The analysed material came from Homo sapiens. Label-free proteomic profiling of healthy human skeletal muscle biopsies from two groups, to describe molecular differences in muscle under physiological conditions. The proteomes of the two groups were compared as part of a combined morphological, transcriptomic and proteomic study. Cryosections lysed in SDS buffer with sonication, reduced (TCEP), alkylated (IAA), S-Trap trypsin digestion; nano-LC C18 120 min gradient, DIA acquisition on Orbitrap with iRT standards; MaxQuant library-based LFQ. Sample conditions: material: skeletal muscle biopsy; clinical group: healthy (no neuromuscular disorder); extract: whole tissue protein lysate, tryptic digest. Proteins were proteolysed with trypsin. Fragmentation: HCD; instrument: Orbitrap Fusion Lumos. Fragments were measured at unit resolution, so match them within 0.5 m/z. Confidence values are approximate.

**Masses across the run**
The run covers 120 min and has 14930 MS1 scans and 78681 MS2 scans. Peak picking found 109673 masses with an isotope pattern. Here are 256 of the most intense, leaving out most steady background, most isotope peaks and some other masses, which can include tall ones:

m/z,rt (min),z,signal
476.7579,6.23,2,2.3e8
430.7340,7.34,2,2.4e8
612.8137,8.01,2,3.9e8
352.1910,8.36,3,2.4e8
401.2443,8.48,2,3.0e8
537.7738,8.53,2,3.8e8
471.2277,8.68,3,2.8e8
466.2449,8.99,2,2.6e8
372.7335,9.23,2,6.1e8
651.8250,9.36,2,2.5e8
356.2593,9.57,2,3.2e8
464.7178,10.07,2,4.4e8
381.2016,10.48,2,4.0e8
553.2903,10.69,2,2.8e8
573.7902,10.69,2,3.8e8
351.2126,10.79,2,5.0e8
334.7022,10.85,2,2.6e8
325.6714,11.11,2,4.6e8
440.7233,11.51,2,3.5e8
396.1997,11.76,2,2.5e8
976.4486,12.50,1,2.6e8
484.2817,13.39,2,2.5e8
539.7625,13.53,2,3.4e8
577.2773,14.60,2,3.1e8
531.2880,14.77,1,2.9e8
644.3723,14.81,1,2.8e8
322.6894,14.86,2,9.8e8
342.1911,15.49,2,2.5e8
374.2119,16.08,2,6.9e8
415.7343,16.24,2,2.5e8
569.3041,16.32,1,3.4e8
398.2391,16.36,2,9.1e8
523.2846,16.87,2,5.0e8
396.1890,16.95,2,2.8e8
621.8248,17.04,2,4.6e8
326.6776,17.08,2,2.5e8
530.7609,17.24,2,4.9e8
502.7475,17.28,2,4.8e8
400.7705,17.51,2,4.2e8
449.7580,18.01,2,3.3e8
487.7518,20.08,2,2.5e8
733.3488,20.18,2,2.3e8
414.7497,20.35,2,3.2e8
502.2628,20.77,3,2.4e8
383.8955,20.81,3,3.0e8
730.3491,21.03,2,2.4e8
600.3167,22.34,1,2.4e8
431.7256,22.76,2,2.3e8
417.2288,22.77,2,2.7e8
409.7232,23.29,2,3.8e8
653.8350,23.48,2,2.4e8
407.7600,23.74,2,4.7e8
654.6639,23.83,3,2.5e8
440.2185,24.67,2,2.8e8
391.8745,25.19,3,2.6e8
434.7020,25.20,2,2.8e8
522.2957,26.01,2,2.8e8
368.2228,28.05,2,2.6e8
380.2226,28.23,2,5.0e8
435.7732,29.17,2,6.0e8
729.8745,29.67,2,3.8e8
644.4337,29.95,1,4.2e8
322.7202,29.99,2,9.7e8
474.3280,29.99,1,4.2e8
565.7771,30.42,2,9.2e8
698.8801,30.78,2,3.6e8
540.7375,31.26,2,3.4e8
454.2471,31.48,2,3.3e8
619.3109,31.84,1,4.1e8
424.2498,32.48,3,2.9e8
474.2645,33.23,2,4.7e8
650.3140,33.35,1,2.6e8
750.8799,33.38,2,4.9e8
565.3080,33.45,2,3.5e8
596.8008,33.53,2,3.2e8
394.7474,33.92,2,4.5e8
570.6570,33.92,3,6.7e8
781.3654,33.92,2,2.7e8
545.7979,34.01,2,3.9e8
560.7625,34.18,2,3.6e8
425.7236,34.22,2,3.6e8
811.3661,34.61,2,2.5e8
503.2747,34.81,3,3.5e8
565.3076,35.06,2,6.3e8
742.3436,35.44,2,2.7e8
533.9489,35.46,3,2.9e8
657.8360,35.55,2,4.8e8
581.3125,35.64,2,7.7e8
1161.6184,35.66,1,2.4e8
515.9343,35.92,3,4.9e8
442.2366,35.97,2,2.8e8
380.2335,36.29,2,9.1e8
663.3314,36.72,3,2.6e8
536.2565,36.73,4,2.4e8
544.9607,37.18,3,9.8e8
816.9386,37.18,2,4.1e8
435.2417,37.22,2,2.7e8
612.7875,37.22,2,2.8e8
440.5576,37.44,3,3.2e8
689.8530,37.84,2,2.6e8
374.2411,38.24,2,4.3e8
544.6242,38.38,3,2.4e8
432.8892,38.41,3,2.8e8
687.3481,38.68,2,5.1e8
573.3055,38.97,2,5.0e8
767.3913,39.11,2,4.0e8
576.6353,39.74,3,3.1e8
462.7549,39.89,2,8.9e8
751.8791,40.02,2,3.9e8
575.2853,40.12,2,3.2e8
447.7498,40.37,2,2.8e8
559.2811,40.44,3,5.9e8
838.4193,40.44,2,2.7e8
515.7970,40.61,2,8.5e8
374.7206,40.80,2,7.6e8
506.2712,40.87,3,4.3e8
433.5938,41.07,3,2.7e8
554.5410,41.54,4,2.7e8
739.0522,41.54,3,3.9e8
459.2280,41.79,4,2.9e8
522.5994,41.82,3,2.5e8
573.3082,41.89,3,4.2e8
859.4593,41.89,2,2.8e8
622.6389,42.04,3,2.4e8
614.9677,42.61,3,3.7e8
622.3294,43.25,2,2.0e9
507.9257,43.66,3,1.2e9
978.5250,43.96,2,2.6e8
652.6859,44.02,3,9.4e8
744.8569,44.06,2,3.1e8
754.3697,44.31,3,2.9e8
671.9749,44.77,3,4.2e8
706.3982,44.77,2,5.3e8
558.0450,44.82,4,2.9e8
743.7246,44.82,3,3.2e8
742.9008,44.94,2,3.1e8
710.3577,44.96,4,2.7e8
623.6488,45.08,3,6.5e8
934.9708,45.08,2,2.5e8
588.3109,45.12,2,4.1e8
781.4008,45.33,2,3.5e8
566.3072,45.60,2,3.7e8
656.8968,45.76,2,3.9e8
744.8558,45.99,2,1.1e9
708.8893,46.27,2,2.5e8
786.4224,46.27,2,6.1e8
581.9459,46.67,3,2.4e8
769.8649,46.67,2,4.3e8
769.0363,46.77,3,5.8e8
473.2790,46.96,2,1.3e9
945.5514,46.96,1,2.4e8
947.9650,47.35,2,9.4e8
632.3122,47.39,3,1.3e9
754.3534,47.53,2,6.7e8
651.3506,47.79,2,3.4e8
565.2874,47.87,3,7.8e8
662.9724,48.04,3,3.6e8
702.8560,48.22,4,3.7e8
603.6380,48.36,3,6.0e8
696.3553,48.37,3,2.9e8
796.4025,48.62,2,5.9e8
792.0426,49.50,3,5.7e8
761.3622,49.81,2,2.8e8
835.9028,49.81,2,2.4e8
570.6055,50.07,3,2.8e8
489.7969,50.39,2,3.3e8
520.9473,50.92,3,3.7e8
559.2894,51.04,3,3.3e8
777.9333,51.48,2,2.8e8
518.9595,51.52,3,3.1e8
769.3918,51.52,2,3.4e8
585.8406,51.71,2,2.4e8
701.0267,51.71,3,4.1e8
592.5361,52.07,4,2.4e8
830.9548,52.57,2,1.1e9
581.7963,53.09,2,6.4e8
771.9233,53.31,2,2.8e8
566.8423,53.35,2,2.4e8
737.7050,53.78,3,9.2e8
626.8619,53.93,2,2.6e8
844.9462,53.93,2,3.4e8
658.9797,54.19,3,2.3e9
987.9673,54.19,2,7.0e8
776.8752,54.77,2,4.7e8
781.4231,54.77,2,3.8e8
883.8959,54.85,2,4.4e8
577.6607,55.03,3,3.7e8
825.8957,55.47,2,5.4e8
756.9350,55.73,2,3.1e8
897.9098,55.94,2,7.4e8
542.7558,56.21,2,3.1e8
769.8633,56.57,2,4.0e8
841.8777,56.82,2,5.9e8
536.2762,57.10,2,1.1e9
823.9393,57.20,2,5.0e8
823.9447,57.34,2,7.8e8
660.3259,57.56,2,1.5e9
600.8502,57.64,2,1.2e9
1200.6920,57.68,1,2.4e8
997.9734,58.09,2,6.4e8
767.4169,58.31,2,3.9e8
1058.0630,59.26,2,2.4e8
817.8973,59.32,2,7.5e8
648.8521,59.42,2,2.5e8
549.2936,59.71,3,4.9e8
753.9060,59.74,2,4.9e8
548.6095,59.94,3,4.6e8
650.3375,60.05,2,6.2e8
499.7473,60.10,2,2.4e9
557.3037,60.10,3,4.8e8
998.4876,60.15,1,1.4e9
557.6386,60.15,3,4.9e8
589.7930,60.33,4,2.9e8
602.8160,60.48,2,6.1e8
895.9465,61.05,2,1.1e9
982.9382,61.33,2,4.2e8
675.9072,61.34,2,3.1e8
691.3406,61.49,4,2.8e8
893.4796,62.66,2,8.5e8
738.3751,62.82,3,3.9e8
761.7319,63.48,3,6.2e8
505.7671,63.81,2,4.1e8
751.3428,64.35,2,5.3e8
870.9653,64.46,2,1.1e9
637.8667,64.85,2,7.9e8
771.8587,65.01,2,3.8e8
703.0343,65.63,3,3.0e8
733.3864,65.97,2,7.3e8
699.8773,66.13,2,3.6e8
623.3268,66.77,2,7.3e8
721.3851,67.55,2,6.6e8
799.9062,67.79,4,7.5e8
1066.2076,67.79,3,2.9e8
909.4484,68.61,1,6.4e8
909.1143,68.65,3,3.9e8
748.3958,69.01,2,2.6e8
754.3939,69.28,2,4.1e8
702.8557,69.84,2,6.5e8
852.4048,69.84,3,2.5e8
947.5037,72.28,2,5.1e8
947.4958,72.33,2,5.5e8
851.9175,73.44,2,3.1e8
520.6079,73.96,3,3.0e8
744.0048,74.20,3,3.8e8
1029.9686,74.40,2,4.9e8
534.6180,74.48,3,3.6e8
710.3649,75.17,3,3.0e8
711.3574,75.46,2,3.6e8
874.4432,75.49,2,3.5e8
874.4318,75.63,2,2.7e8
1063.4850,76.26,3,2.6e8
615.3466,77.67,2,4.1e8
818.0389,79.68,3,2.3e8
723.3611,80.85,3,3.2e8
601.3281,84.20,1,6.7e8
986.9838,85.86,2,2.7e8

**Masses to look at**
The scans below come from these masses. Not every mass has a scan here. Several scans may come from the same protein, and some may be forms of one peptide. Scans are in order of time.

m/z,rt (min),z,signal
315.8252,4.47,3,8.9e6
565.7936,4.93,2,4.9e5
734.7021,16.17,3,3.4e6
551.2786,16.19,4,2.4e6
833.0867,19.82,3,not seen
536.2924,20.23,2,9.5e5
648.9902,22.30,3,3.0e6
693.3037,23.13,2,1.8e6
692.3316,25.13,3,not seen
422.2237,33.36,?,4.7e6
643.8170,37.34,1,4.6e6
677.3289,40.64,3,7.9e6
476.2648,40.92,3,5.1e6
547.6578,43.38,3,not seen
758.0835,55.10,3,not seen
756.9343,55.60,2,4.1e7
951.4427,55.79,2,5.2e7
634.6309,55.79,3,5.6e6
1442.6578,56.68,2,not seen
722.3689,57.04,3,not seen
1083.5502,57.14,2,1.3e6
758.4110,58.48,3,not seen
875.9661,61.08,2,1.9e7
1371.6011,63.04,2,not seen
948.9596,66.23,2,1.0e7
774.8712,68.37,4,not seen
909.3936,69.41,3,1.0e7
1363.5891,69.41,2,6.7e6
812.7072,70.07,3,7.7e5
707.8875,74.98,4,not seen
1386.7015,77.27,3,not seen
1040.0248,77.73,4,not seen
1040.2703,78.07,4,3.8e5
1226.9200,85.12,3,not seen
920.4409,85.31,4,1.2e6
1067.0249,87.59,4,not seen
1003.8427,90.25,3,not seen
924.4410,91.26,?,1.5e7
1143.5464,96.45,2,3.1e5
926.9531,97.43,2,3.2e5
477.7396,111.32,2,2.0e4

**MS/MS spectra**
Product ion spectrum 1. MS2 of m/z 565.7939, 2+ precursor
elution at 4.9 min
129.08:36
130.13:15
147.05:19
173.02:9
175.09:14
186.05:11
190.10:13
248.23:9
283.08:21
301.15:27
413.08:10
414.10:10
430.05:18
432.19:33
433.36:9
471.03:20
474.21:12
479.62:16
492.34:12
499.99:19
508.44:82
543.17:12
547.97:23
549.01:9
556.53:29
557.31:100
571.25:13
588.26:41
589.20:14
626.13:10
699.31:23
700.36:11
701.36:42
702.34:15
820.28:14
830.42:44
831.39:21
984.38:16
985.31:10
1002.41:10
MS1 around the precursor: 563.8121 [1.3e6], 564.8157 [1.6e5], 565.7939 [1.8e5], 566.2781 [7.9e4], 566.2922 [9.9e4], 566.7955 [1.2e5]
Peak labels:
- 129.08: y1-H2O
- 147.05: y1
- 173.02: b2
- 248.23: y2
- 283.08: b3-H2O
- 301.15: b3
- 413.08: b4-NH3
- 430.05: b4
- 432.19: y4
- 433.36: y4 isotope
- 479.62: y8^2
- 508.44: y9^2
- 543.17: b5
- 571.25: y5-NH3
- 588.26: y5
- 589.20: y5 isotope
- 699.31: b6
- 700.36: b6 isotope
- 701.36: y6
- 702.34: y6 isotope
- 830.42: y7
- 831.39: y7 isotope
- 984.38: b9
- 985.31: b9 isotope
ID: N[Deamidated]GQEIRPSTK
Probability: 99%
Source protein: Myosin-binding protein C, slow-type (MYBPC1, Q00872)

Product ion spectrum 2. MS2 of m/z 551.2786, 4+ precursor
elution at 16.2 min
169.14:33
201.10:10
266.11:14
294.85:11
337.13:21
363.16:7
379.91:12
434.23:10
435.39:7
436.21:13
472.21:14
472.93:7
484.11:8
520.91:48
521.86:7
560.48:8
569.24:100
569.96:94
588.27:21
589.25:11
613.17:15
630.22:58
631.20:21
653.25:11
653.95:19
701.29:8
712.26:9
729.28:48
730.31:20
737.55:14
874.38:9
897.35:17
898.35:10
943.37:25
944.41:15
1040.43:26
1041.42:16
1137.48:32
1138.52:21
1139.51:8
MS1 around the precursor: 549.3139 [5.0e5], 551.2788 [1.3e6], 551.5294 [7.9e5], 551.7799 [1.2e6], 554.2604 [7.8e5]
Peak labels:
- 294.85: y5^2
- 379.91: y10^3
- 436.21: y12^3
- 472.21: y8^2
- 484.11: b4-NH3
- 520.91: y9^2
- 569.24: y10^2
- 588.27: y5
- 613.17: b5-NH3
- 630.22: b5 or b12^2
- 653.25: y12^2
- 701.29: a6
- 712.26: b6-NH3
- 729.28: b6
- 730.31: b6 isotope
- 737.55: y14^2
- 897.35: b8
- 898.35: b8 isotope
- 943.37: y8
- 944.41: y8 isotope
- 1040.43: y9
- 1041.42: y9 isotope
- 1137.48: y10
- 1138.52: y10 isotope
ID: KEENEVPAPAPPPEEPSKEK
Probability: 90%
Source protein: Myosin-binding protein C, slow-type (MYBPC1, Q00872)

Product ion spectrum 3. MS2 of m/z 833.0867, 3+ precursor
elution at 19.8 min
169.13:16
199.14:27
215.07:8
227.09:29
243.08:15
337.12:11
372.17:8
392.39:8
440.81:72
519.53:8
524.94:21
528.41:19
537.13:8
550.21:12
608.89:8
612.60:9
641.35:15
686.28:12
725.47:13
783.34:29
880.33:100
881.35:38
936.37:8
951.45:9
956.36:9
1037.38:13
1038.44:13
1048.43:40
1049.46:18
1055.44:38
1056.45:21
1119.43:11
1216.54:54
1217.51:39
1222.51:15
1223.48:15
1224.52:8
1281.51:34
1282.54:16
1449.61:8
Peak labels:
- 199.14: a2
- 227.09: b2
- 392.39: y7^2
- 440.81: y8^2
- 524.94: y10^2
- 608.89: y12^2
- 641.35: b11^2
- 686.28: y6
- 725.47: b13^2
- 783.34: y7
- 880.33: y8
- 881.35: y8 isotope
- 951.45: y9
- 1037.38: y19^2
- 1048.43: y10
- 1049.46: y10 isotope
- 1119.43: y11
- 1216.54: y12
- 1217.51: y12 isotope
- 1281.51: b11
- 1282.54: b11 isotope
- 1449.61: b13
ID: PEPTKKEENEVPAPAPPPEEPSK
Probability: 90%
Source protein: Myosin-binding protein C, slow-type (MYBPC1, Q00872)

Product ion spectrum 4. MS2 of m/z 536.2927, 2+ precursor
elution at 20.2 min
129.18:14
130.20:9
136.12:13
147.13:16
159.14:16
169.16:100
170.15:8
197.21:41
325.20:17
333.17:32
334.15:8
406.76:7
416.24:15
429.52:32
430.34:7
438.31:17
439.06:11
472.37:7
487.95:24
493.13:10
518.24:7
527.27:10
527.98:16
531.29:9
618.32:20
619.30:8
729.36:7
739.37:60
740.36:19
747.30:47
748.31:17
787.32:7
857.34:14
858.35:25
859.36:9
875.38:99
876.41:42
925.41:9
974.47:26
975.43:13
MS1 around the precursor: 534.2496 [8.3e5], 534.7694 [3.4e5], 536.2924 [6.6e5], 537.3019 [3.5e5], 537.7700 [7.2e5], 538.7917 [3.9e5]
Peak labels:
- 147.13: y1
- 169.16: a2
- 197.21: b2
- 325.20: b3
- 406.76: b7^2
- 416.24: y3
- 438.31: y7^2
- 487.95: y8^2
- 527.27: precursor-H2O^2
- 531.29: y4
- 618.32: y5
- 619.30: y5 isotope
- 729.36: y6-H2O
- 747.30: y6
- 748.31: y6 isotope
- 857.34: y7-H2O
- 858.35: y7-NH3
- 859.36: y7-NH3 isotope
- 875.38: y7
- 876.41: y7 isotope
- 925.41: b8
- 974.47: y8
- 975.43: y8 isotope
ID: PVQESDRLK
Probability: 99%
Source protein: Myosin-binding protein C, slow-type (MYBPC1, Q00872)

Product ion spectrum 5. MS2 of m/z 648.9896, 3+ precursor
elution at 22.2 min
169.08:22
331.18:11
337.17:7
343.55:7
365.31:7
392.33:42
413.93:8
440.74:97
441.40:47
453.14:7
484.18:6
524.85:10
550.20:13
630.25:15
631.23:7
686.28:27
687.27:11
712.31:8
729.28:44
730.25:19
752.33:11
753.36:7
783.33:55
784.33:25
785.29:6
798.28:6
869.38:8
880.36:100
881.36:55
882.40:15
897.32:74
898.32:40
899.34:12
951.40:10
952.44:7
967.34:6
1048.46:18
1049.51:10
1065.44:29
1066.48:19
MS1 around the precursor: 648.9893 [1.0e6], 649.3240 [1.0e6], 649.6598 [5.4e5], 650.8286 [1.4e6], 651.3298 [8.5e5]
Relative to scan 2, this peptide measures about 257.14 Da lighter. The peaks in common include that scan's b6 and b8. Moved by the same mass, divided by the ion's charge: that scan's y5 to 331.18 (y3 here), y8 to 686.28 (y6 here), y8^2 to 343.55 (y6^2 here), y9 to 783.33 (y7 here), y9^2 to 392.33 (y7^2 here).
Peak labels:
- 331.18: y3
- 343.55: y6^2
- 365.31: b6^2
- 392.33: y7^2
- 413.93: b7^2
- 440.74: y8^2
- 484.18: b4-NH3
- 524.85: y10^2
- 630.25: b5
- 631.23: b5 isotope
- 686.28: y6
- 687.27: y6 isotope
- 712.31: b6-NH3
- 729.28: b6
- 730.25: b6 isotope
- 783.33: y7
- 784.33: y7 isotope
- 869.38: a8
- 880.36: y8
- 881.36: y8 isotope
- 897.32: b8
- 898.32: b8 isotope
- 951.40: y9
- 952.44: y9 isotope
- 1048.46: y10
- 1049.51: y10 isotope
- 1065.44: b10
- 1066.48: b10 isotope
ID: KEENEVPAPAPPPEEPSK
Probability: 99%
Source protein: Myosin-binding protein C, slow-type (MYBPC1, Q00872)

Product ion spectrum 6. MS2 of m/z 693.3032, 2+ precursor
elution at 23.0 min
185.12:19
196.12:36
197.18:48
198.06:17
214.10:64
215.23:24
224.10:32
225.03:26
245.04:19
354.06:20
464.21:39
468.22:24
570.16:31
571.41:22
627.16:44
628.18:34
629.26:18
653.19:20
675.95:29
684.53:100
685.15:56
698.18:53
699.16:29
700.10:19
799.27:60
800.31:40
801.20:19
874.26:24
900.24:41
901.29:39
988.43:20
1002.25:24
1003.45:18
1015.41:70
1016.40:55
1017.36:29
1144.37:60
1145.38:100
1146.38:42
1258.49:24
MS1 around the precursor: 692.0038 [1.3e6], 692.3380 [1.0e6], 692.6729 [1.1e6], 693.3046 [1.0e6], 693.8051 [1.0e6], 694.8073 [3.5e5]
Peak labels:
- 214.10: a2
- 224.10: b2-H2O
- 354.06: b3-NH3
- 464.21: y4
- 468.22: b4-H2O
- 570.16: b5-NH3
- 627.16: y5
- 684.53: precursor-H2O^2
- 698.18: y6
- 699.16: y6 isotope
- 799.27: y7
- 800.31: y7 isotope
- 900.24: y8
- 1015.41: y9
- 1016.40: y9 isotope
- 1144.37: y10
ID: QLEDTTAYCGER
Probability: 99%
Source protein: Myosin-binding protein C, slow-type (MYBPC1, Q00872)

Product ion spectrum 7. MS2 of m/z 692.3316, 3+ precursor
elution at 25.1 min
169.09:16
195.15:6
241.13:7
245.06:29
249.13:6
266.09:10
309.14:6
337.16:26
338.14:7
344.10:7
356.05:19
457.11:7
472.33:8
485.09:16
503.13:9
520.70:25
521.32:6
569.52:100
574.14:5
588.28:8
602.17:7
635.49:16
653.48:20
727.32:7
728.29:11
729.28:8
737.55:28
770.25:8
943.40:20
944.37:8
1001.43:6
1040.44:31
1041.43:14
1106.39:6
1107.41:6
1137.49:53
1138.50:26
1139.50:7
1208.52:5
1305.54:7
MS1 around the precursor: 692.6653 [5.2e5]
Against scan 2, this peptide measures about 127.11 Da lighter. Recurring here: that scan's y8, y8^2, y9, y9^2, y10, y10^2, y12^2 and y14^2. Moved by the same mass: that scan's b6 to 602.17 (b5 here), b8 to 770.25 (b7 here).
Peak labels:
- 241.13: b2-H2O
- 356.05: b3-H2O
- 472.33: y8^2
- 485.09: b4-H2O
- 503.13: b4
- 520.70: y9^2
- 569.52: y10^2
- 574.14: a5
- 588.28: y5
- 602.17: b5
- 653.48: y12^2
- 728.29: y14-H2O^2
- 737.55: y14^2
- 770.25: b7
- 943.40: y8
- 944.37: y8 isotope
- 1040.44: y9
- 1041.43: y9 isotope
- 1137.49: y10
- 1138.50: y10 isotope
- 1208.52: y11
- 1305.54: y12
ID: EEN[Deamidated]EVPAPAPPPEEPSKEK
Probability: 90%
Source protein: Myosin-binding protein C, slow-type (MYBPC1, Q00872)

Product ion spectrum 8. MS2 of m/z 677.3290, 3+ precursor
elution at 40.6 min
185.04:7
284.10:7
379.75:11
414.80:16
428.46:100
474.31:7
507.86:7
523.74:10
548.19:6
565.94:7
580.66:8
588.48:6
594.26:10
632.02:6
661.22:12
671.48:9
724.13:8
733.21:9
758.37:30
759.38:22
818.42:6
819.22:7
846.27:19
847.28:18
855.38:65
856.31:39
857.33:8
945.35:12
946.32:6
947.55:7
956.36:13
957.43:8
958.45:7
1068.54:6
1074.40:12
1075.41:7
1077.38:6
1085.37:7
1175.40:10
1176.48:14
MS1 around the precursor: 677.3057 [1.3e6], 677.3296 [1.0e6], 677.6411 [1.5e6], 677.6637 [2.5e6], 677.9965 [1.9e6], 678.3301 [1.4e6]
Peak labels:
- 379.75: y7^2
- 414.80: b7-H2O^2
- 428.46: y8^2
- 588.48: b10^2
- 632.02: b5
- 661.22: y6
- 671.48: precursor-H2O^3
- 733.21: b6
- 758.37: y7
- 846.27: b7
- 855.38: y8
- 856.31: y8 isotope
- 945.35: b8
- 946.32: b8 isotope
- 956.36: y9
- 957.43: y9 isotope
- 1074.40: b9
- 1075.41: b9 isotope
- 1085.37: y10
- 1175.40: b10
ID: KDSDWTLVETPPGEEQAK
Probability: 90%
Source protein: a variant or close relative of Myosin-binding protein C, slow-type (MYBPC1, Q00872)

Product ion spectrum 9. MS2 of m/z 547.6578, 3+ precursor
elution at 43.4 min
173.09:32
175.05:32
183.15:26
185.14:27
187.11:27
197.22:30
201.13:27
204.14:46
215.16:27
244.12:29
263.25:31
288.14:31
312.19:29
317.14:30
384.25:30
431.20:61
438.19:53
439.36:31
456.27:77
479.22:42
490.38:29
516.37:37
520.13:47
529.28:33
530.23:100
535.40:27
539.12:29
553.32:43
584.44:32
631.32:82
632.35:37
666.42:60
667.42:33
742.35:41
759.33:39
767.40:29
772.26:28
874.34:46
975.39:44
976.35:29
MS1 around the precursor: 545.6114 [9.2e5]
Peak labels:
- 187.11: y2-NH3
- 204.14: y2
- 317.14: y3
- 384.25: b7^2
- 431.20: y4
- 438.19: y8^2
- 456.27: b4
- 530.23: y5
- 535.40: b5-H2O
- 553.32: b5
- 631.32: y6
- 632.35: y6 isotope
- 666.42: b6
- 667.42: b6 isotope
- 759.33: y7
- 767.40: b7
- 874.34: y8
- 975.39: y9
- 976.35: y9 isotope
ID: KILTPLTDQTVNLGK
Probability: 99%
Source protein: Myosin-binding protein C, slow-type (MYBPC1, Q00872)

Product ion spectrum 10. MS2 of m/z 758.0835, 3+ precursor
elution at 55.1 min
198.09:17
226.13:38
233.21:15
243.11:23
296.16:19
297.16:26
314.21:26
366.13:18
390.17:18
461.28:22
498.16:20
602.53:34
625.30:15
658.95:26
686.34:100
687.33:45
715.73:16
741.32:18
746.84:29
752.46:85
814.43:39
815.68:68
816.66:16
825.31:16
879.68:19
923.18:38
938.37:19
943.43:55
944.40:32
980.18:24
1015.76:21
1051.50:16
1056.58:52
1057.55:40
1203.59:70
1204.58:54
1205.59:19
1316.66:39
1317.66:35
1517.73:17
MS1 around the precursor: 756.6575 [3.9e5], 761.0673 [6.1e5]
Peak labels:
- 243.11: b2
- 296.16: b3-H2O
- 297.16: b3-NH3
- 314.21: b3
- 461.28: y5
- 498.16: b5-NH3
- 602.53: y11^2
- 625.30: b6-H2O
- 658.95: y12^2
- 686.34: y7
- 687.33: y7 isotope
- 715.73: y13^2 or y20^3
- 814.43: y8
- 815.68: y15^2
- 825.31: b8-H2O
- 879.68: y16^2
- 923.18: y17^2
- 938.37: b9-H2O
- 943.43: y9
- 944.40: y9 isotope
- 980.18: y18^2
- 1015.76: y19^2
- 1051.50: b10-H2O
- 1056.58: y10
- 1057.55: y10 isotope
- 1203.59: y11
- 1204.58: y11 isotope
- 1316.66: y12
- 1317.66: y12 isotope
ID: QNANSQLSILFIEKPQGGTVK
Probability: 99%
Source protein: Myosin-binding protein C, slow-type (MYBPC1, Q00872)

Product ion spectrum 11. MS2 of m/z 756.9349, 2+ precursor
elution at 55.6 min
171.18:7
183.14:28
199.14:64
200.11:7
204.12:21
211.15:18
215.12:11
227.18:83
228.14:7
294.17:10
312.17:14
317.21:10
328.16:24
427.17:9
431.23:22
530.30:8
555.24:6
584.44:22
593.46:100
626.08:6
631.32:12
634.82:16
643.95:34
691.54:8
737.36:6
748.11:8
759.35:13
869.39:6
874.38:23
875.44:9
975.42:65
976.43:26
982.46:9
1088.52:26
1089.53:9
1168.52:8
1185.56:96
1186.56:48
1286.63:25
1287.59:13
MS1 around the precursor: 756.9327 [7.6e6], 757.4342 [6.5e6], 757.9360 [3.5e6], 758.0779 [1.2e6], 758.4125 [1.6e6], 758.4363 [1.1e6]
Relative to scan 9, the neutral mass is about 128.10 Da lighter. The peaks in common include scan 9's y2, y3, y4, y5, y6, y7, y8 and y9. Shifted by that mass: scan 9's b4 to 328.16 (b3 here).
Peak labels:
- 199.14: a2
- 204.12: y2
- 227.18: b2
- 317.21: y3
- 328.16: b3
- 431.23: y4
- 530.30: y5
- 584.44: y11-H2O^2
- 593.46: y11^2
- 631.32: y6
- 634.82: y12-H2O^2
- 643.95: y12^2
- 691.54: y13-H2O^2
- 737.36: b7-NH3
- 748.11: precursor-H2O^2
- 759.35: y7
- 874.38: y8
- 875.44: y8 isotope
- 975.42: y9
- 976.43: y9 isotope
- 1088.52: y10
- 1089.53: y10 isotope
- 1168.52: y11-NH3
- 1185.56: y11
- 1186.56: y11 isotope
- 1286.63: y12
- 1287.59: y12 isotope
ID: ILTPLTDQTVNLGK
Probability: 99%
Source protein: Myosin-binding protein C, slow-type (MYBPC1, Q00872)

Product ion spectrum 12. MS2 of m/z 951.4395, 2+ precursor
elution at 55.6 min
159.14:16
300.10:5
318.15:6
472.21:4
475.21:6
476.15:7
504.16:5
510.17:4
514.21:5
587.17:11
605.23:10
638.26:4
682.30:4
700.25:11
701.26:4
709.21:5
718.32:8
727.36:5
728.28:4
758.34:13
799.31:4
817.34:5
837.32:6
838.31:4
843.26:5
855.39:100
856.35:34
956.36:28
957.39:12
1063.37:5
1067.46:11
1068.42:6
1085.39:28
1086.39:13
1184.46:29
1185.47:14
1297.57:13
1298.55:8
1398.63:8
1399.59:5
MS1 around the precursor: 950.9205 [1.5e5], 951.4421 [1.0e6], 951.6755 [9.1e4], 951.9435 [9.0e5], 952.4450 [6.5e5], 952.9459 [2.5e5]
Against scan 8, this peptide measures about 128.10 Da lighter. Recurring here: that scan's y7, y8, y9 and y10. Moved by the same mass: scan 8's b5 to 504.16 (b4 here), b6 to 605.23 (b5 here), b7 to 718.32 (b6 here), b8 to 817.34 (b7 here).
Peak labels:
- 159.14: immonium W
- 300.10: b3-H2O
- 318.15: b3
- 475.21: y4
- 476.15: a4
- 504.16: b4
- 587.17: b5-H2O
- 605.23: b5
- 700.25: b6-H2O
- 718.32: b6
- 758.34: y7
- 799.31: b7-H2O
- 817.34: b7
- 837.32: y8-H2O
- 855.39: y8
- 856.35: y8 isotope
- 956.36: y9
- 957.39: y9 isotope
- 1067.46: y10-H2O
- 1085.39: y10
- 1086.39: y10 isotope
- 1184.46: y11
- 1185.47: y11 isotope
- 1297.57: y12
- 1298.55: b12
- 1398.63: y13
ID: DSDWTLVETPPGEEQAK
Probability: 99%
Source protein: a variant or close relative of Myosin-binding protein C, slow-type (MYBPC1, Q00872)

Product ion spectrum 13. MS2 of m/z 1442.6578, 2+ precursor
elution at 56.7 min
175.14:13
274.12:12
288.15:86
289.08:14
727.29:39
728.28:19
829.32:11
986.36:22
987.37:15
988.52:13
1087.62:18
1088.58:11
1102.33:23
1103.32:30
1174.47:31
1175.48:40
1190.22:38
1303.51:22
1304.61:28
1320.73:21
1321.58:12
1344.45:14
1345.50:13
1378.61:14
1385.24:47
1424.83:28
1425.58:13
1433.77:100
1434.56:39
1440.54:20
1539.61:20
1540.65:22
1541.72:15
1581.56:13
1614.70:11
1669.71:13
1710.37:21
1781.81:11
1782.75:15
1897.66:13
Peak labels:
- 175.14: y1
- 288.15: y2
- 727.29: y6
- 728.28: y6 isotope
- 986.36: y9
- 1087.62: y10
- 1088.58: y10 isotope
- 1102.33: b9
- 1174.47: y11
- 1175.48: b21-H2O^2
- 1303.51: y12
- 1320.73: y23^2
- 1344.45: b11
- 1345.50: b11 isotope
- 1425.58: b12-H2O
- 1440.54: y13
- 1539.61: y14
- 1540.65: y14 isotope
- 1781.81: y16
- 1897.66: b16
ID: DKFDSC[Carbamidomethyl]SFDLEVHESTGTTPNIDIR selected as M+1
Probability: 80%
Next best: DKFDSC[Carbamidomethyl]SFDLEVHESTGTTPN[Deamidated]IDIR [20%]
Either deamidation, or the instrument picked a heavier isotope.
Source protein: Myosin-binding protein C, slow-type (MYBPC1, Q00872)

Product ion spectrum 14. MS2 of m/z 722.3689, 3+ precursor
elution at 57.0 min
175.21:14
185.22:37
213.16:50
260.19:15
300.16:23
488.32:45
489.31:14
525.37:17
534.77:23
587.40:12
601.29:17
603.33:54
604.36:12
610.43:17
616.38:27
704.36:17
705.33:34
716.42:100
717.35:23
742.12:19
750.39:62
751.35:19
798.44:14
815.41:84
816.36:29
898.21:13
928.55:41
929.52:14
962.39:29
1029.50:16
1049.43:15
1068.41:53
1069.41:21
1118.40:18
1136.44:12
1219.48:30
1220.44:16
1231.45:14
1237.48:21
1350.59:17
Peak labels:
- 175.21: y1
- 488.32: y4
- 489.31: y4 isotope
- 525.37: b9^2
- 587.40: b5
- 603.33: y5
- 604.36: y5 isotope
- 610.43: b11-H2O^2
- 716.42: y6
- 717.35: y6 isotope
- 750.39: b6
- 751.35: b6 isotope
- 798.44: y7-NH3
- 815.41: y7
- 816.36: y7 isotope
- 898.21: y16^2
- 928.55: y8
- 929.52: y8 isotope
- 962.39: b8
- 1029.50: y9
- 1049.43: b9
- 1136.44: b10
- 1219.48: b11-H2O
- 1220.44: b11-H2O isotope
- 1237.48: b11
- 1350.59: b12
ID: IRTESYPDSSTLVIDIAER
Probability: 90%
Source protein: Myosin-binding protein C, slow-type (MYBPC1, Q00872)

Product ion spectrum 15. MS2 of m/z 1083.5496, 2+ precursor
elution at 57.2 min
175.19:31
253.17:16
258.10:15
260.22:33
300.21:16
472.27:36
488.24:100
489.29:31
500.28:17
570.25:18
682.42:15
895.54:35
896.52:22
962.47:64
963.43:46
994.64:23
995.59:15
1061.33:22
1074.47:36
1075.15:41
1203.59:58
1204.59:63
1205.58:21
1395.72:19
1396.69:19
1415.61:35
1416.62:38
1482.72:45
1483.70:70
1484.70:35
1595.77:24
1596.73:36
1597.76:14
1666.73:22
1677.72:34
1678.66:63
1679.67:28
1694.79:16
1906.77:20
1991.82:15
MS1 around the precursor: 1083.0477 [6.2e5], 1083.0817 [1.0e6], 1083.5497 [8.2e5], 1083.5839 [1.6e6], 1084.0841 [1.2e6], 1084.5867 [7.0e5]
Peak labels: -
ID: no confident match

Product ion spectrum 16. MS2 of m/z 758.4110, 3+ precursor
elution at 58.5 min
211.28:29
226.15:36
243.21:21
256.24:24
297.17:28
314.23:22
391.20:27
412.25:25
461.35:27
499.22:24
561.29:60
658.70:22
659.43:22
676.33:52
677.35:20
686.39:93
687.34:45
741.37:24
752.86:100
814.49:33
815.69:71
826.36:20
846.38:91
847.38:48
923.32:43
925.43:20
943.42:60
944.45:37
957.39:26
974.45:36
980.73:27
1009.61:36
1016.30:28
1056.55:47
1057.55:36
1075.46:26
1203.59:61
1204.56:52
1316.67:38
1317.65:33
Relative to scan 10, this peptide measures about 0.98 Da heavier. Recurring here: that scan's y8, y9, y10, y11, y12, y12^2, y15^2 and y17^2.
Peak labels:
- 243.21: b2
- 297.17: b3-NH3
- 314.23: b3
- 461.35: y5
- 499.22: b5-NH3
- 658.70: y12^2
- 686.39: y7
- 687.34: y7 isotope
- 814.49: y8
- 815.69: y15^2
- 826.36: b8-H2O
- 923.32: y17^2
- 925.43: y9-H2O
- 943.42: y9
- 944.45: y9 isotope
- 957.39: b9
- 980.73: y18^2
- 1016.30: y19^2
- 1056.55: y10
- 1057.55: y10 isotope
- 1203.59: y11
- 1204.56: y11 isotope
- 1316.67: y12
- 1317.65: y12 isotope
ID: QNAN[Deamidated]SQLSILFIEKPQGGTVK
Probability: 90%
Source protein: Myosin-binding protein C, slow-type (MYBPC1, Q00872)

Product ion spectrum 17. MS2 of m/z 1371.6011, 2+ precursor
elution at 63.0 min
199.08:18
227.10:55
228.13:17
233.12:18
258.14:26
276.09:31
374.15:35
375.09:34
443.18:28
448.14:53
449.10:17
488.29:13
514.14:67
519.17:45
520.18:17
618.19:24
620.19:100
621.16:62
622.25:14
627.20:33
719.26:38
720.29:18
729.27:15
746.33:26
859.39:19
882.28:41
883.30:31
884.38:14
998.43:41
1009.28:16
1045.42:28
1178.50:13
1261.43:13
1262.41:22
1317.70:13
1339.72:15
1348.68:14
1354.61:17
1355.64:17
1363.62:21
Peak labels:
- 199.08: a2
- 227.10: b2
- 258.14: y2-H2O
- 276.09: y2
- 374.15: b3
- 448.14: y4
- 449.10: y4 isotope
- 519.17: y5
- 520.18: y5 isotope
- 620.19: y6
- 719.26: y7
- 720.29: y7 isotope
- 746.33: y13^2
- 882.28: y8
- 1045.42: y9
- 1261.43: y11
- 1348.68: b11-H2O
ID: ILFINNC[Carbamidomethyl]QM[Oxidation]TDDSEYYVTAGDEK
Probability: 99%
Source protein: Myosin-binding protein C, slow-type (MYBPC1, Q00872)

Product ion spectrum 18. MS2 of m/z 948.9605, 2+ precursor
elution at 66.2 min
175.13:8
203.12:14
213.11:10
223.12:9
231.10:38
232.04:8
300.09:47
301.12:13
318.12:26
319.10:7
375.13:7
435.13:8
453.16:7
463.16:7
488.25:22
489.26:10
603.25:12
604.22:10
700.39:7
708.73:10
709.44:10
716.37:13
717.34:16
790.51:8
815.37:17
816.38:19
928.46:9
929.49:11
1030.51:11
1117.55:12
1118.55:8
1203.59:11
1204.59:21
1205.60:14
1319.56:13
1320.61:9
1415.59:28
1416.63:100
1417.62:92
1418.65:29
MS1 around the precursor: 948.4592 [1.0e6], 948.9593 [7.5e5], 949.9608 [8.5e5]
Peak labels: -
ID: unknown

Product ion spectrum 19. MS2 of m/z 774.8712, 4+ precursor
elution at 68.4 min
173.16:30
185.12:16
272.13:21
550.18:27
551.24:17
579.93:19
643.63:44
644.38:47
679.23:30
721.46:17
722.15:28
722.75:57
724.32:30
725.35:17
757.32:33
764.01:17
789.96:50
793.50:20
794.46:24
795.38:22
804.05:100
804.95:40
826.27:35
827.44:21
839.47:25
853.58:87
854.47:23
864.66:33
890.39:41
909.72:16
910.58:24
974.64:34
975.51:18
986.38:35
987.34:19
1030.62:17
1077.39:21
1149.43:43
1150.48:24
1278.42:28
Peak labels:
- 550.18: y6
- 579.93: b11^2
- 679.23: y7
- 722.75: b14^2
- 804.05: b15^2
- 826.27: y8
- 853.58: b16^2
- 909.72: b17^2
- 974.64: b18^2
- 986.38: y9
- 987.34: y9 isotope
- 1149.43: y10
- 1150.48: y10 isotope
- 1278.42: y11
ID: WRPPDHIGAAGLDGYVLEYC[Carbamidomethyl]FEGSTSAK
Probability: 90%
Source protein: Myosin-binding protein C, slow-type (MYBPC1, Q00872)

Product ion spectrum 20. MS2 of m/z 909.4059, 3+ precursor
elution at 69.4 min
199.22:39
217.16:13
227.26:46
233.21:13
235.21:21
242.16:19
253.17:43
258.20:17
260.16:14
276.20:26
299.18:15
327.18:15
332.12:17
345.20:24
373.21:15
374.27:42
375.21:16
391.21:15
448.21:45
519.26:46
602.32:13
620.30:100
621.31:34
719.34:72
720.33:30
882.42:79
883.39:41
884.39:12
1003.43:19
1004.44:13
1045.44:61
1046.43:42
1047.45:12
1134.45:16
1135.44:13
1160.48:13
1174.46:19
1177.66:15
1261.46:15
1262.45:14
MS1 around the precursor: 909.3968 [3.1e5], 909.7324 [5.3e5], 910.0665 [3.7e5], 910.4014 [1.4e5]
Relative to scan 17, the neutral mass is about 15.99 Da lighter. Shared peaks include scan 17's y2, y4, y5, y6, y7, y8, y9 and y11.
Peak labels:
- 199.22: a2
- 227.26: b2
- 258.20: y2-H2O
- 260.16: y5^2
- 276.20: y2
- 373.21: y3-H2O
- 374.27: b3
- 391.21: y3
- 448.21: y4
- 519.26: y5
- 602.32: y6-H2O
- 620.30: y6
- 621.31: y6 isotope
- 719.34: y7
- 720.33: y7 isotope
- 882.42: y8
- 883.39: y8 isotope
- 1003.43: b8
- 1045.44: y9
- 1046.43: y9 isotope
- 1134.45: b9
- 1135.44: b9 isotope
- 1174.46: y10
- 1261.46: y11
- 1262.45: y11 isotope
ID: ILFINNC[Carbamidomethyl]QMTDDSEYYVTAGDEK
Probability: 99%
Source protein: Myosin-binding protein C, slow-type (MYBPC1, Q00872)

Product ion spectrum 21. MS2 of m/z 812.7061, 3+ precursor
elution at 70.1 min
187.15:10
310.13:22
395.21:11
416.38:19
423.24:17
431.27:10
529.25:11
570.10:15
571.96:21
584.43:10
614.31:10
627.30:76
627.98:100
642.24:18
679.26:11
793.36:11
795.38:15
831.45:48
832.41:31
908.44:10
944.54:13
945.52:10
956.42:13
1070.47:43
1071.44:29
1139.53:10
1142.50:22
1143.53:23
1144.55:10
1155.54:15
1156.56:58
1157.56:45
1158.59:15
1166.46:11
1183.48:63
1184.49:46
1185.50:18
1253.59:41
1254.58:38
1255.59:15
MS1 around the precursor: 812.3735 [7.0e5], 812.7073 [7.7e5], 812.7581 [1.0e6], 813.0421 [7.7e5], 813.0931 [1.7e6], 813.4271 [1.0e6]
Peak labels:
- 416.38: b8^2
- 423.24: y7^2
- 431.27: y4
- 571.96: y10^2
- 627.98: y11^2
- 831.45: b8
- 832.41: b8 isotope
- 956.42: y8-H2O
- 1142.50: y10
ID: QSDENGEAAYDLPAEDWIVANK selected as M+1
Probability: 40%
Source protein: Myosin-binding protein C, slow-type (MYBPC1, Q00872), if the peptide is right

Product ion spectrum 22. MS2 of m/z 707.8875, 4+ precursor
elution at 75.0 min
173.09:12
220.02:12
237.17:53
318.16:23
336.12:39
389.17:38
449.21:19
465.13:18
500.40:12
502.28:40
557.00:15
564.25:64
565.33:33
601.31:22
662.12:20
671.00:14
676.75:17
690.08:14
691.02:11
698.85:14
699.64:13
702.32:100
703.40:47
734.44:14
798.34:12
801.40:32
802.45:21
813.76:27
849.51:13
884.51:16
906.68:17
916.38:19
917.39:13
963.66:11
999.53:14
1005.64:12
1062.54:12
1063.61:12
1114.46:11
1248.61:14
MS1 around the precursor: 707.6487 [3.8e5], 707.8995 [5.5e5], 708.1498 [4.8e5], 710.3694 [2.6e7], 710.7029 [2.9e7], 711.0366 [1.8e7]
Peak labels:
- 237.17: b2
- 318.16: y3
- 336.12: b3
- 389.17: y4
- 449.21: b4
- 500.40: b9^2
- 502.28: y5
- 557.00: b10^2
- 564.25: b5
- 601.31: y6
- 671.00: b12^2
- 676.75: b19^3
- 702.32: y7
- 703.40: y7 isotope
- 801.40: y8
- 884.51: y9-H2O
- 906.68: b17^2
- 999.53: b9
- 1005.64: b19-H2O^2
- 1114.46: b21^2 or y11-H2O
ID: VHVIDPPKIILDGLDADN[Deamidated]TVTVIAGNK
Probability: 55%
Next best: VHVIDPPKIILDGLDADNTVTVIAGNK selected as M+1 [5%]
Either deamidation, or the instrument picked a heavier isotope.
Source protein: Myosin-binding protein C, slow-type (MYBPC1, Q00872), if the peptide is right

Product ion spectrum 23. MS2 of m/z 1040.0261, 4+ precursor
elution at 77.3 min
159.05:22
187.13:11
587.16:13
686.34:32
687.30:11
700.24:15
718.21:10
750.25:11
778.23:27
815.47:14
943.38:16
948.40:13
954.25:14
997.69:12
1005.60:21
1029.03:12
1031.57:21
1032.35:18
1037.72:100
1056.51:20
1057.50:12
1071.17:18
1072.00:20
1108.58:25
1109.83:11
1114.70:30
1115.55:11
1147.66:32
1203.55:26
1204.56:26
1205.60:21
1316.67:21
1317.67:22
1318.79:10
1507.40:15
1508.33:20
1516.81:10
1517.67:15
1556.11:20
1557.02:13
Peak labels:
- 159.05: immonium W
- 587.16: b5-H2O
- 686.34: y7
- 687.30: y7 isotope
- 700.24: b6-H2O
- 718.21: b6
- 815.47: y15^2
- 943.38: y9
- 1056.51: y10
- 1057.50: y10 isotope
- 1071.17: y30^3
- 1147.66: b21-H2O^2
- 1203.55: y11
- 1316.67: y12
- 1516.81: y14
ID: DSDWTLVETPPGEEQAKQN[Deamidated]ANSQLSILFIEKPQGGTVK selected as M+1
Probability: 25%
Next best: DSDWTLVETPPGEEQAKQNAN[Deamidated]SQLSILFIEKPQGGTVK selected as M+1 [25%]; DSDWTLVETPPGEEQAKQNANSQLSILFIEKPQGGTVK selected as M+2 [20%]; DSDWTLVETPPGEEQAKQNANSQ[Deamidated]LSILFIEKPQGGTVK selected as M+1 [5%]
Either deamidation, or the instrument picked a heavier isotope.
Source protein: a variant or close relative of Myosin-binding protein C, slow-type (MYBPC1, Q00872), if the peptide is right

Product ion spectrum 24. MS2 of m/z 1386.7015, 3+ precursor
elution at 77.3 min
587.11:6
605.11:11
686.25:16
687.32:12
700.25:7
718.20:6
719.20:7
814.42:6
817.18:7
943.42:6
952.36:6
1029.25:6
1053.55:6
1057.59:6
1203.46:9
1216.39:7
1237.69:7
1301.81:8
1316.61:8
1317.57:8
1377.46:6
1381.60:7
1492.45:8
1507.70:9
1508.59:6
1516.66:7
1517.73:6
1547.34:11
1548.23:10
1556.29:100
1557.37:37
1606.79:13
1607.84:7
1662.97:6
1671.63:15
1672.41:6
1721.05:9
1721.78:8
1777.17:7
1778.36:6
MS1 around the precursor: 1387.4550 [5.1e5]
Peak labels:
- 587.11: b5-H2O
- 605.11: b5
- 686.25: y7
- 700.25: b6-H2O
- 718.20: b6
- 814.42: y8
- 817.18: b7
- 943.42: y9
- 1029.25: b9-H2O
- 1203.46: y11
- 1316.61: y12
- 1317.57: y12 isotope
- 1516.66: y14
- 1517.73: y14 isotope
- 1606.79: b29^2
- 1671.63: b30^2
ID: DSDWTLVETPPGEEQAKQNANSQLSILFIEKPQGGTVK selected as M+3
Probability: 55%
Next best: DSDWTLVETPPGEEQAKQN[Deamidated]ANSQLSILFIEKPQGGTVK selected as M+2 [15%]; DSDWTLVETPPGEEQAKQNAN[Deamidated]SQLSILFIEKPQGGTVK selected as M+2 [10%]
Either deamidation, or the instrument picked a heavier isotope.
Source protein: a variant or close relative of Myosin-binding protein C, slow-type (MYBPC1, Q00872), if the peptide is right

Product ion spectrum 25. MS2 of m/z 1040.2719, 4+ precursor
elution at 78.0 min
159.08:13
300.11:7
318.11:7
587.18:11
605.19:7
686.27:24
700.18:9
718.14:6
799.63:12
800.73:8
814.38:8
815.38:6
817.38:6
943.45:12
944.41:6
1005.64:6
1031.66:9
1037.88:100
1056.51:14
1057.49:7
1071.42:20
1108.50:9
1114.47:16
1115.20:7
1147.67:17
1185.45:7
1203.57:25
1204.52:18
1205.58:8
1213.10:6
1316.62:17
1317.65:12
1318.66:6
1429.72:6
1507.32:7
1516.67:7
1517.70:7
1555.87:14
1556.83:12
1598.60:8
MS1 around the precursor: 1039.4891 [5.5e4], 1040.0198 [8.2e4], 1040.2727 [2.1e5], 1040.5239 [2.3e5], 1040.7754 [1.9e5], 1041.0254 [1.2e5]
Peak labels:
- 159.08: immonium W
- 300.11: b3-H2O
- 318.11: b3
- 587.18: b5-H2O
- 605.19: b5
- 686.27: y7
- 700.18: b6-H2O
- 718.14: b6
- 814.38: y8
- 817.38: b7
- 943.45: y9
- 944.41: y9 isotope
- 1056.51: y10
- 1057.49: y10 isotope
- 1147.67: b21-H2O^2
- 1185.45: y11-H2O
- 1203.57: y11
- 1204.52: y11 isotope
- 1316.62: y12
- 1317.65: y12 isotope
- 1516.67: y14
- 1517.70: y14 isotope
- 1598.60: b29-H2O^2 or b29-NH3^2
ID: DSDWTLVETPPGEEQAKQN[Deamidated]ANSQLSILFIEKPQGGTVK selected as M+2
Probability: 30%
Next best: DSDWTLVETPPGEEQAKQNAN[Deamidated]SQLSILFIEKPQGGTVK selected as M+2 [30%]; DSDWTLVETPPGEEQAKQNANSQLSILFIEKPQGGTVK selected as M+3 [10%]; DSDWTLVETPPGEEQAKQNANSQ[Deamidated]LSILFIEKPQGGTVK selected as M+2 [10%]
Either deamidation, or the instrument picked a heavier isotope.
Source protein: a variant or close relative of Myosin-binding protein C, slow-type (MYBPC1, Q00872), if the peptide is right

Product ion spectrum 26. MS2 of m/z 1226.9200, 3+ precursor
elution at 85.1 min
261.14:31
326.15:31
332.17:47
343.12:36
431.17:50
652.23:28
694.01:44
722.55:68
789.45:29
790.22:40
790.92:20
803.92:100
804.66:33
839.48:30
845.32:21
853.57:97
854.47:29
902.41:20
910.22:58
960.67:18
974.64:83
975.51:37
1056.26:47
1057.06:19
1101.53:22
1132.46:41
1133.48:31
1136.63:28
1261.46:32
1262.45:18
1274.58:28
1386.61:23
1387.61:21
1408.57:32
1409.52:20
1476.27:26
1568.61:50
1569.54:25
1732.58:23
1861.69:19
Peak labels:
- 261.14: y2
- 332.17: y3
- 343.12: b2
- 431.17: y4
- 652.23: b5
- 694.01: b13^2
- 722.55: b14^2
- 789.45: b6
- 803.92: b15^2
- 845.32: y7
- 853.57: b16^2
- 902.41: b7
- 910.22: b17^2
- 974.64: b18^2
- 1056.26: b19^2
- 1101.53: b10
- 1132.46: y10
- 1133.48: y10 isotope
- 1261.46: y11
- 1262.45: y11 isotope
- 1274.58: b22^2
- 1386.61: b13
- 1387.61: b13 isotope
- 1408.57: y12
- 1409.52: y12 isotope
- 1568.61: y13
- 1569.54: y13 isotope
ID: WRPPDHIGAAGLDGYVLEYC[Carbamidomethyl]FEGTEDWIVANK
Probability: 99%
Source protein: a variant or close relative of Myosin-binding protein C, slow-type (MYBPC1, Q00872)

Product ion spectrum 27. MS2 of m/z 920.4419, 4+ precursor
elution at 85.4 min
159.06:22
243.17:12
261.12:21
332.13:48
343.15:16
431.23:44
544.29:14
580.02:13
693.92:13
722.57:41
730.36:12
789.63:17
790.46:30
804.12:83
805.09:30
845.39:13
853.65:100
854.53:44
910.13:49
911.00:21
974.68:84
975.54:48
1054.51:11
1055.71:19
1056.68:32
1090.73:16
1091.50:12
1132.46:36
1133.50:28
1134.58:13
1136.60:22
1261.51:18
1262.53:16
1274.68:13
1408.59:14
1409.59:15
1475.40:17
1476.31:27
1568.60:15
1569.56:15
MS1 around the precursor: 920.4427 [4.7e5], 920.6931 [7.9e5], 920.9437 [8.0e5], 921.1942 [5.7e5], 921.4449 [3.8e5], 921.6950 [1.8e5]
Same neutral mass as scan 26, in a different charge state and at about the same time. Shared peaks include scan 26's y2, y3, y4, y7, y10, y11, y12 and y13.
Peak labels:
- 159.06: immonium W
- 243.17: y2-H2O
- 261.12: y2
- 332.13: y3
- 343.15: b2
- 431.23: y4
- 544.29: y5
- 580.02: b11^2
- 693.92: b13^2
- 722.57: b14^2
- 730.36: y6
- 804.12: b15^2
- 845.39: y7
- 853.65: b16^2
- 910.13: b17^2
- 974.68: b18^2 or y8
- 1132.46: y10
- 1133.50: y10 isotope
- 1261.51: y11
- 1262.53: y11 isotope
- 1408.59: y12
- 1475.40: b26^2
- 1568.60: y13
- 1569.56: y13 isotope
ID: WRPPDHIGAAGLDGYVLEYC[Carbamidomethyl]FEGTEDWIVANK
Probability: 99%
Source protein: a variant or close relative of Myosin-binding protein C, slow-type (MYBPC1, Q00872)

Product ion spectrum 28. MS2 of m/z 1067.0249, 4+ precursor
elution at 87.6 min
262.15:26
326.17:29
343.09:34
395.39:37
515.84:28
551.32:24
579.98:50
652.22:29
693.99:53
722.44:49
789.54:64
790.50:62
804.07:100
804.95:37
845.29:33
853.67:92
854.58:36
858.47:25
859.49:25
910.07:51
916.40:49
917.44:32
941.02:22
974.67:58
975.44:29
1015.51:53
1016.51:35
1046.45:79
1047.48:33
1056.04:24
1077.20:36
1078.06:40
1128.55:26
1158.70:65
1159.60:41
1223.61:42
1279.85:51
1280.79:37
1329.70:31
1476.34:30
Peak labels:
- 262.15: y2
- 326.17: b2-NH3
- 343.09: b2
- 395.39: b6^2
- 515.84: b9^2
- 551.32: b10^2
- 579.98: b11^2
- 652.22: b5
- 693.99: b13^2
- 722.44: b14^2
- 789.54: b6
- 804.07: b15^2
- 845.29: y7
- 853.67: y21^3 or b16^2
- 910.07: b17^2
- 916.40: y8
- 917.44: y8 isotope
- 941.02: y23^3
- 974.67: b18^2
- 1015.51: y9
- 1016.51: y9 isotope
- 1056.04: b19^2
- 1077.20: y18^2
- 1128.55: y10
- 1158.70: y19^2 or b11
- 1279.85: y21^2
ID: WRPPDHIGAAGLDGYVLEYC[Carbamidomethyl]FEGTEDWIVANKDLIDK selected as M+2
Probability: 95%
Source protein: a variant or close relative of Myosin-binding protein C, slow-type (MYBPC1, Q00872)

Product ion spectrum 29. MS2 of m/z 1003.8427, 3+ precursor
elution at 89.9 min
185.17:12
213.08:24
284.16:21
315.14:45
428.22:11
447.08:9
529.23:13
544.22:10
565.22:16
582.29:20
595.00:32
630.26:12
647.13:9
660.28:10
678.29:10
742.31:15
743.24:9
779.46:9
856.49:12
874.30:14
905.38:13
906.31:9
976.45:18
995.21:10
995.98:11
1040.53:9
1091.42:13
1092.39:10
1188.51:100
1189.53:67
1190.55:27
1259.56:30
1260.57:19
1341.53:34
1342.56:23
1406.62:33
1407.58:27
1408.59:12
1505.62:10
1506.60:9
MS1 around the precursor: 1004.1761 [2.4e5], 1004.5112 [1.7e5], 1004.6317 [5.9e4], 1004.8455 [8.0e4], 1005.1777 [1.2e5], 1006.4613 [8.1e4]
Peak labels:
- 213.08: b2
- 315.14: y3
- 428.22: y4
- 529.23: y5
- 565.22: b6-NH3
- 582.29: b6
- 595.00: y11^2
- 630.26: y12^2
- 678.29: b7-NH3
- 742.31: y7
- 743.24: y7 isotope
- 779.46: b8-NH3
- 905.38: y8
- 906.31: y8 isotope
- 976.45: y9
- 1040.53: b10
- 1091.42: y10
- 1092.39: y10 isotope
- 1188.51: y11
- 1189.53: y11 isotope
- 1259.56: y12
- 1260.57: y12 isotope
- 1341.53: b13
- 1406.62: y13
- 1407.58: y13 isotope
- 1505.62: y14
- 1506.60: y14 isotope
ID: LVIANALTEDEGDYVFAPDAYNVTLPAK
Probability: 99%
Source protein: Myosin-binding protein C, slow-type (MYBPC1, Q00872)

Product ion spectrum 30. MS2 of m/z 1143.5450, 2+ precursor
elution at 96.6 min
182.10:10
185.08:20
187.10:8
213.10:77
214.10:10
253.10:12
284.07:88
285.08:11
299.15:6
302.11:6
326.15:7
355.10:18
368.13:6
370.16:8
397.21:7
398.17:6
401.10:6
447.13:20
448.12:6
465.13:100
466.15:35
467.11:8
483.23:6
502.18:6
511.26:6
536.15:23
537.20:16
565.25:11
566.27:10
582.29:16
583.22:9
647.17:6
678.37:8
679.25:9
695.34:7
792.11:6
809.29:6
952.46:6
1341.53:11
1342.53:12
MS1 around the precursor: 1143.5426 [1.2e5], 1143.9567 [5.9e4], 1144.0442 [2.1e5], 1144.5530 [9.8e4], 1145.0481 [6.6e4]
Relative to scan 29, the neutral mass is about 723.43 Da lighter. Shared peaks include scan 29's b2, b6 and b13. Moved by the same mass: that scan's y8 to 182.10 (y1 here), y9 to 253.10 (y2 here), y10 to 368.13 (y3 here), y11 to 465.13 (y4 here), y12 to 536.15 (y5 here).
Peak labels:
- 182.10: y1
- 185.08: a2
- 213.10: b2
- 253.10: y2
- 326.15: b3
- 368.13: y3
- 397.21: b4
- 447.13: y4-H2O
- 465.13: y4
- 466.15: y4 isotope
- 483.23: a5
- 511.26: b5
- 536.15: y5
- 565.25: b6-NH3
- 582.29: b6
- 678.37: b7-NH3
- 695.34: b7
- 1341.53: b13
ID: LVIANALTEDEGDYVFAPDAY
Probability: 99%
Source protein: Myosin-binding protein C, slow-type (MYBPC1, Q00872)

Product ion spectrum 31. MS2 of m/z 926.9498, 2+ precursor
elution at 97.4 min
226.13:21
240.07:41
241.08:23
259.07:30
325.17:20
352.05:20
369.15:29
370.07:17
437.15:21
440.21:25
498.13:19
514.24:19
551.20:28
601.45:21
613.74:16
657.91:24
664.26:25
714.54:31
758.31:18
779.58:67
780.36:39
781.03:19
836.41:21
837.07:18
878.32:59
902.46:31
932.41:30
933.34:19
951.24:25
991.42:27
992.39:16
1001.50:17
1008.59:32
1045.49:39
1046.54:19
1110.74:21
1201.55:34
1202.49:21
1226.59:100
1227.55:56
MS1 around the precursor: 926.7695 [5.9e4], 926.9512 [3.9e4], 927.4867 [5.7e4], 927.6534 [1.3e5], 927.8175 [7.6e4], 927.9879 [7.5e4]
Peak labels:
- 240.07: b2
- 352.05: b3-NH3
- 369.15: b3
- 498.13: b4
- 613.74: y10^2
- 902.46: y7
- 951.24: b8
- 1001.50: y8
- 1226.59: y10
- 1227.55: y10 isotope
ID: [Gln->pyro-Glu]-QQEEEPQVDVWELLK
Probability: 90%
Source protein: Myosin-binding protein C, slow-type (MYBPC1, Q00872)

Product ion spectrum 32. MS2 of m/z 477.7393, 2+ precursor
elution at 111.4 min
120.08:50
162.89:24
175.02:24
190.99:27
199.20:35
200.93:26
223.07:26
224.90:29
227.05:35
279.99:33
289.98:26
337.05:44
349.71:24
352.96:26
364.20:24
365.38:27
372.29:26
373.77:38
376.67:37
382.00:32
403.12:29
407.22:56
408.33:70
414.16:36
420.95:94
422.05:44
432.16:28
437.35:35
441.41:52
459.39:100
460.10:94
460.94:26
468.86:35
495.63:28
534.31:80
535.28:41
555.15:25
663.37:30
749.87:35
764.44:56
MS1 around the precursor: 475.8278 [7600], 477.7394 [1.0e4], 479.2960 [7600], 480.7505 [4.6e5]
Peak labels:
- 120.08: immonium F
- 162.89: a2
- 175.02: y1
- 190.99: b2
- 403.12: b4-H2O or y3-H2O
- 420.95: b4 or y3
- 468.86: precursor-H2O^2
- 534.31: y4
- 663.37: y5
- 764.44: y6
ID: CSTELFVR
Probability: 98%
Source protein: Myosin-binding protein C, slow-type (MYBPC1, Q00872)

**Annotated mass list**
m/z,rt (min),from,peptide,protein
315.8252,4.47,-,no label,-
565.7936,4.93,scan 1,N[Deamidated]GQEIRPSTK,MYBPC1
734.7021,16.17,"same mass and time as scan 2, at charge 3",KEENEVPAPAPPPEEPSKEK,MYBPC1
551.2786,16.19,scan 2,KEENEVPAPAPPPEEPSKEK,MYBPC1
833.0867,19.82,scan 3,PEPTKKEENEVPAPAPPPEEPSK,MYBPC1
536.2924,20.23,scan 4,PVQESDRLK,MYBPC1
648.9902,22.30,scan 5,KEENEVPAPAPPPEEPSK,MYBPC1
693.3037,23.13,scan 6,QLEDTTAYCGER,MYBPC1
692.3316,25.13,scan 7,EEN[Deamidated]EVPAPAPPPEEPSKEK,MYBPC1
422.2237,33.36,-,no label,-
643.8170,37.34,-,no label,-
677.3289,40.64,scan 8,KDSDWTLVETPPGEEQAK,a variant or close relative of MYBPC1
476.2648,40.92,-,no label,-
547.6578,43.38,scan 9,KILTPLTDQTVNLGK,MYBPC1
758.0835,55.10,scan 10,QNANSQLSILFIEKPQGGTVK,MYBPC1
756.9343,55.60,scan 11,ILTPLTDQTVNLGK,MYBPC1
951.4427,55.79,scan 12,DSDWTLVETPPGEEQAK,a variant or close relative of MYBPC1
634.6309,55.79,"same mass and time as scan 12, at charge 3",DSDWTLVETPPGEEQAK,a variant or close relative of MYBPC1
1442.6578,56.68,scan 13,DKFDSC[Carbamidomethyl]SFDLEVHESTGTTPNIDIR selected as M+1 (uncertain),MYBPC1
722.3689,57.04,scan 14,IRTESYPDSSTLVIDIAER,MYBPC1
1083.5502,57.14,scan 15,no label,-
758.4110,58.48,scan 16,QNAN[Deamidated]SQLSILFIEKPQGGTVK,MYBPC1
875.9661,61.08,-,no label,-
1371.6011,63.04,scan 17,ILFINNC[Carbamidomethyl]QM[Oxidation]TDDSEYYVTAGDEK,MYBPC1
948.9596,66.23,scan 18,no label,-
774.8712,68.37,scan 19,WRPPDHIGAAGLDGYVLEYC[Carbamidomethyl]FEGSTSAK,MYBPC1
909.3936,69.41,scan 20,ILFINNC[Carbamidomethyl]QMTDDSEYYVTAGDEK,MYBPC1
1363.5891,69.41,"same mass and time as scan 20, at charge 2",ILFINNC[Carbamidomethyl]QMTDDSEYYVTAGDEK,MYBPC1
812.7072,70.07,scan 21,QSDENGEAAYDLPAEDWIVANK selected as M+1 (only a guess),"MYBPC1, if the peptide is right"
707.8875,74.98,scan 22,VHVIDPPKIILDGLDADN[Deamidated]TVTVIAGNK (uncertain),"MYBPC1, if the peptide is right"
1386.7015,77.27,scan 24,DSDWTLVETPPGEEQAKQNANSQLSILFIEKPQGGTVK selected as M+3 (uncertain),"a variant or close relative of MYBPC1, if the peptide is right"
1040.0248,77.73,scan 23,DSDWTLVETPPGEEQAKQN[Deamidated]ANSQLSILFIEKPQGGTVK selected as M+1 (only a guess),"a variant or close relative of MYBPC1, if the peptide is right"
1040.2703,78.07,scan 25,DSDWTLVETPPGEEQAKQN[Deamidated]ANSQLSILFIEKPQGGTVK selected as M+2 (only a guess),"a variant or close relative of MYBPC1, if the peptide is right"
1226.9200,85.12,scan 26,WRPPDHIGAAGLDGYVLEYC[Carbamidomethyl]FEGTEDWIVANK,a variant or close relative of MYBPC1
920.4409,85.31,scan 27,WRPPDHIGAAGLDGYVLEYC[Carbamidomethyl]FEGTEDWIVANK,a variant or close relative of MYBPC1
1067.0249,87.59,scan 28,WRPPDHIGAAGLDGYVLEYC[Carbamidomethyl]FEGTEDWIVANKDLIDK selected as M+2,a variant or close relative of MYBPC1
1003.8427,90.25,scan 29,LVIANALTEDEGDYVFAPDAYNVTLPAK,MYBPC1
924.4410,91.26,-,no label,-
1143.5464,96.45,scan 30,LVIANALTEDEGDYVFAPDAY,MYBPC1
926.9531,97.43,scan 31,[Gln->pyro-Glu]-QQEEEPQVDVWELLK,MYBPC1
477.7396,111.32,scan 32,CSTELFVR,MYBPC1

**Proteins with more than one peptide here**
- Scans 1, 2, 3, 4, 5, 6, 7, 8, 9, 10, 11, 12, 13, 14, 16, 17, 19, 20, 26, 27, 28, 29, 30, 31 and 32: 22 peptides of Myosin-binding protein C, slow-type (MYBPC1, Q00872) or of its close relatives. Scans 21, 22, 23, 24 and 25 may belong here too.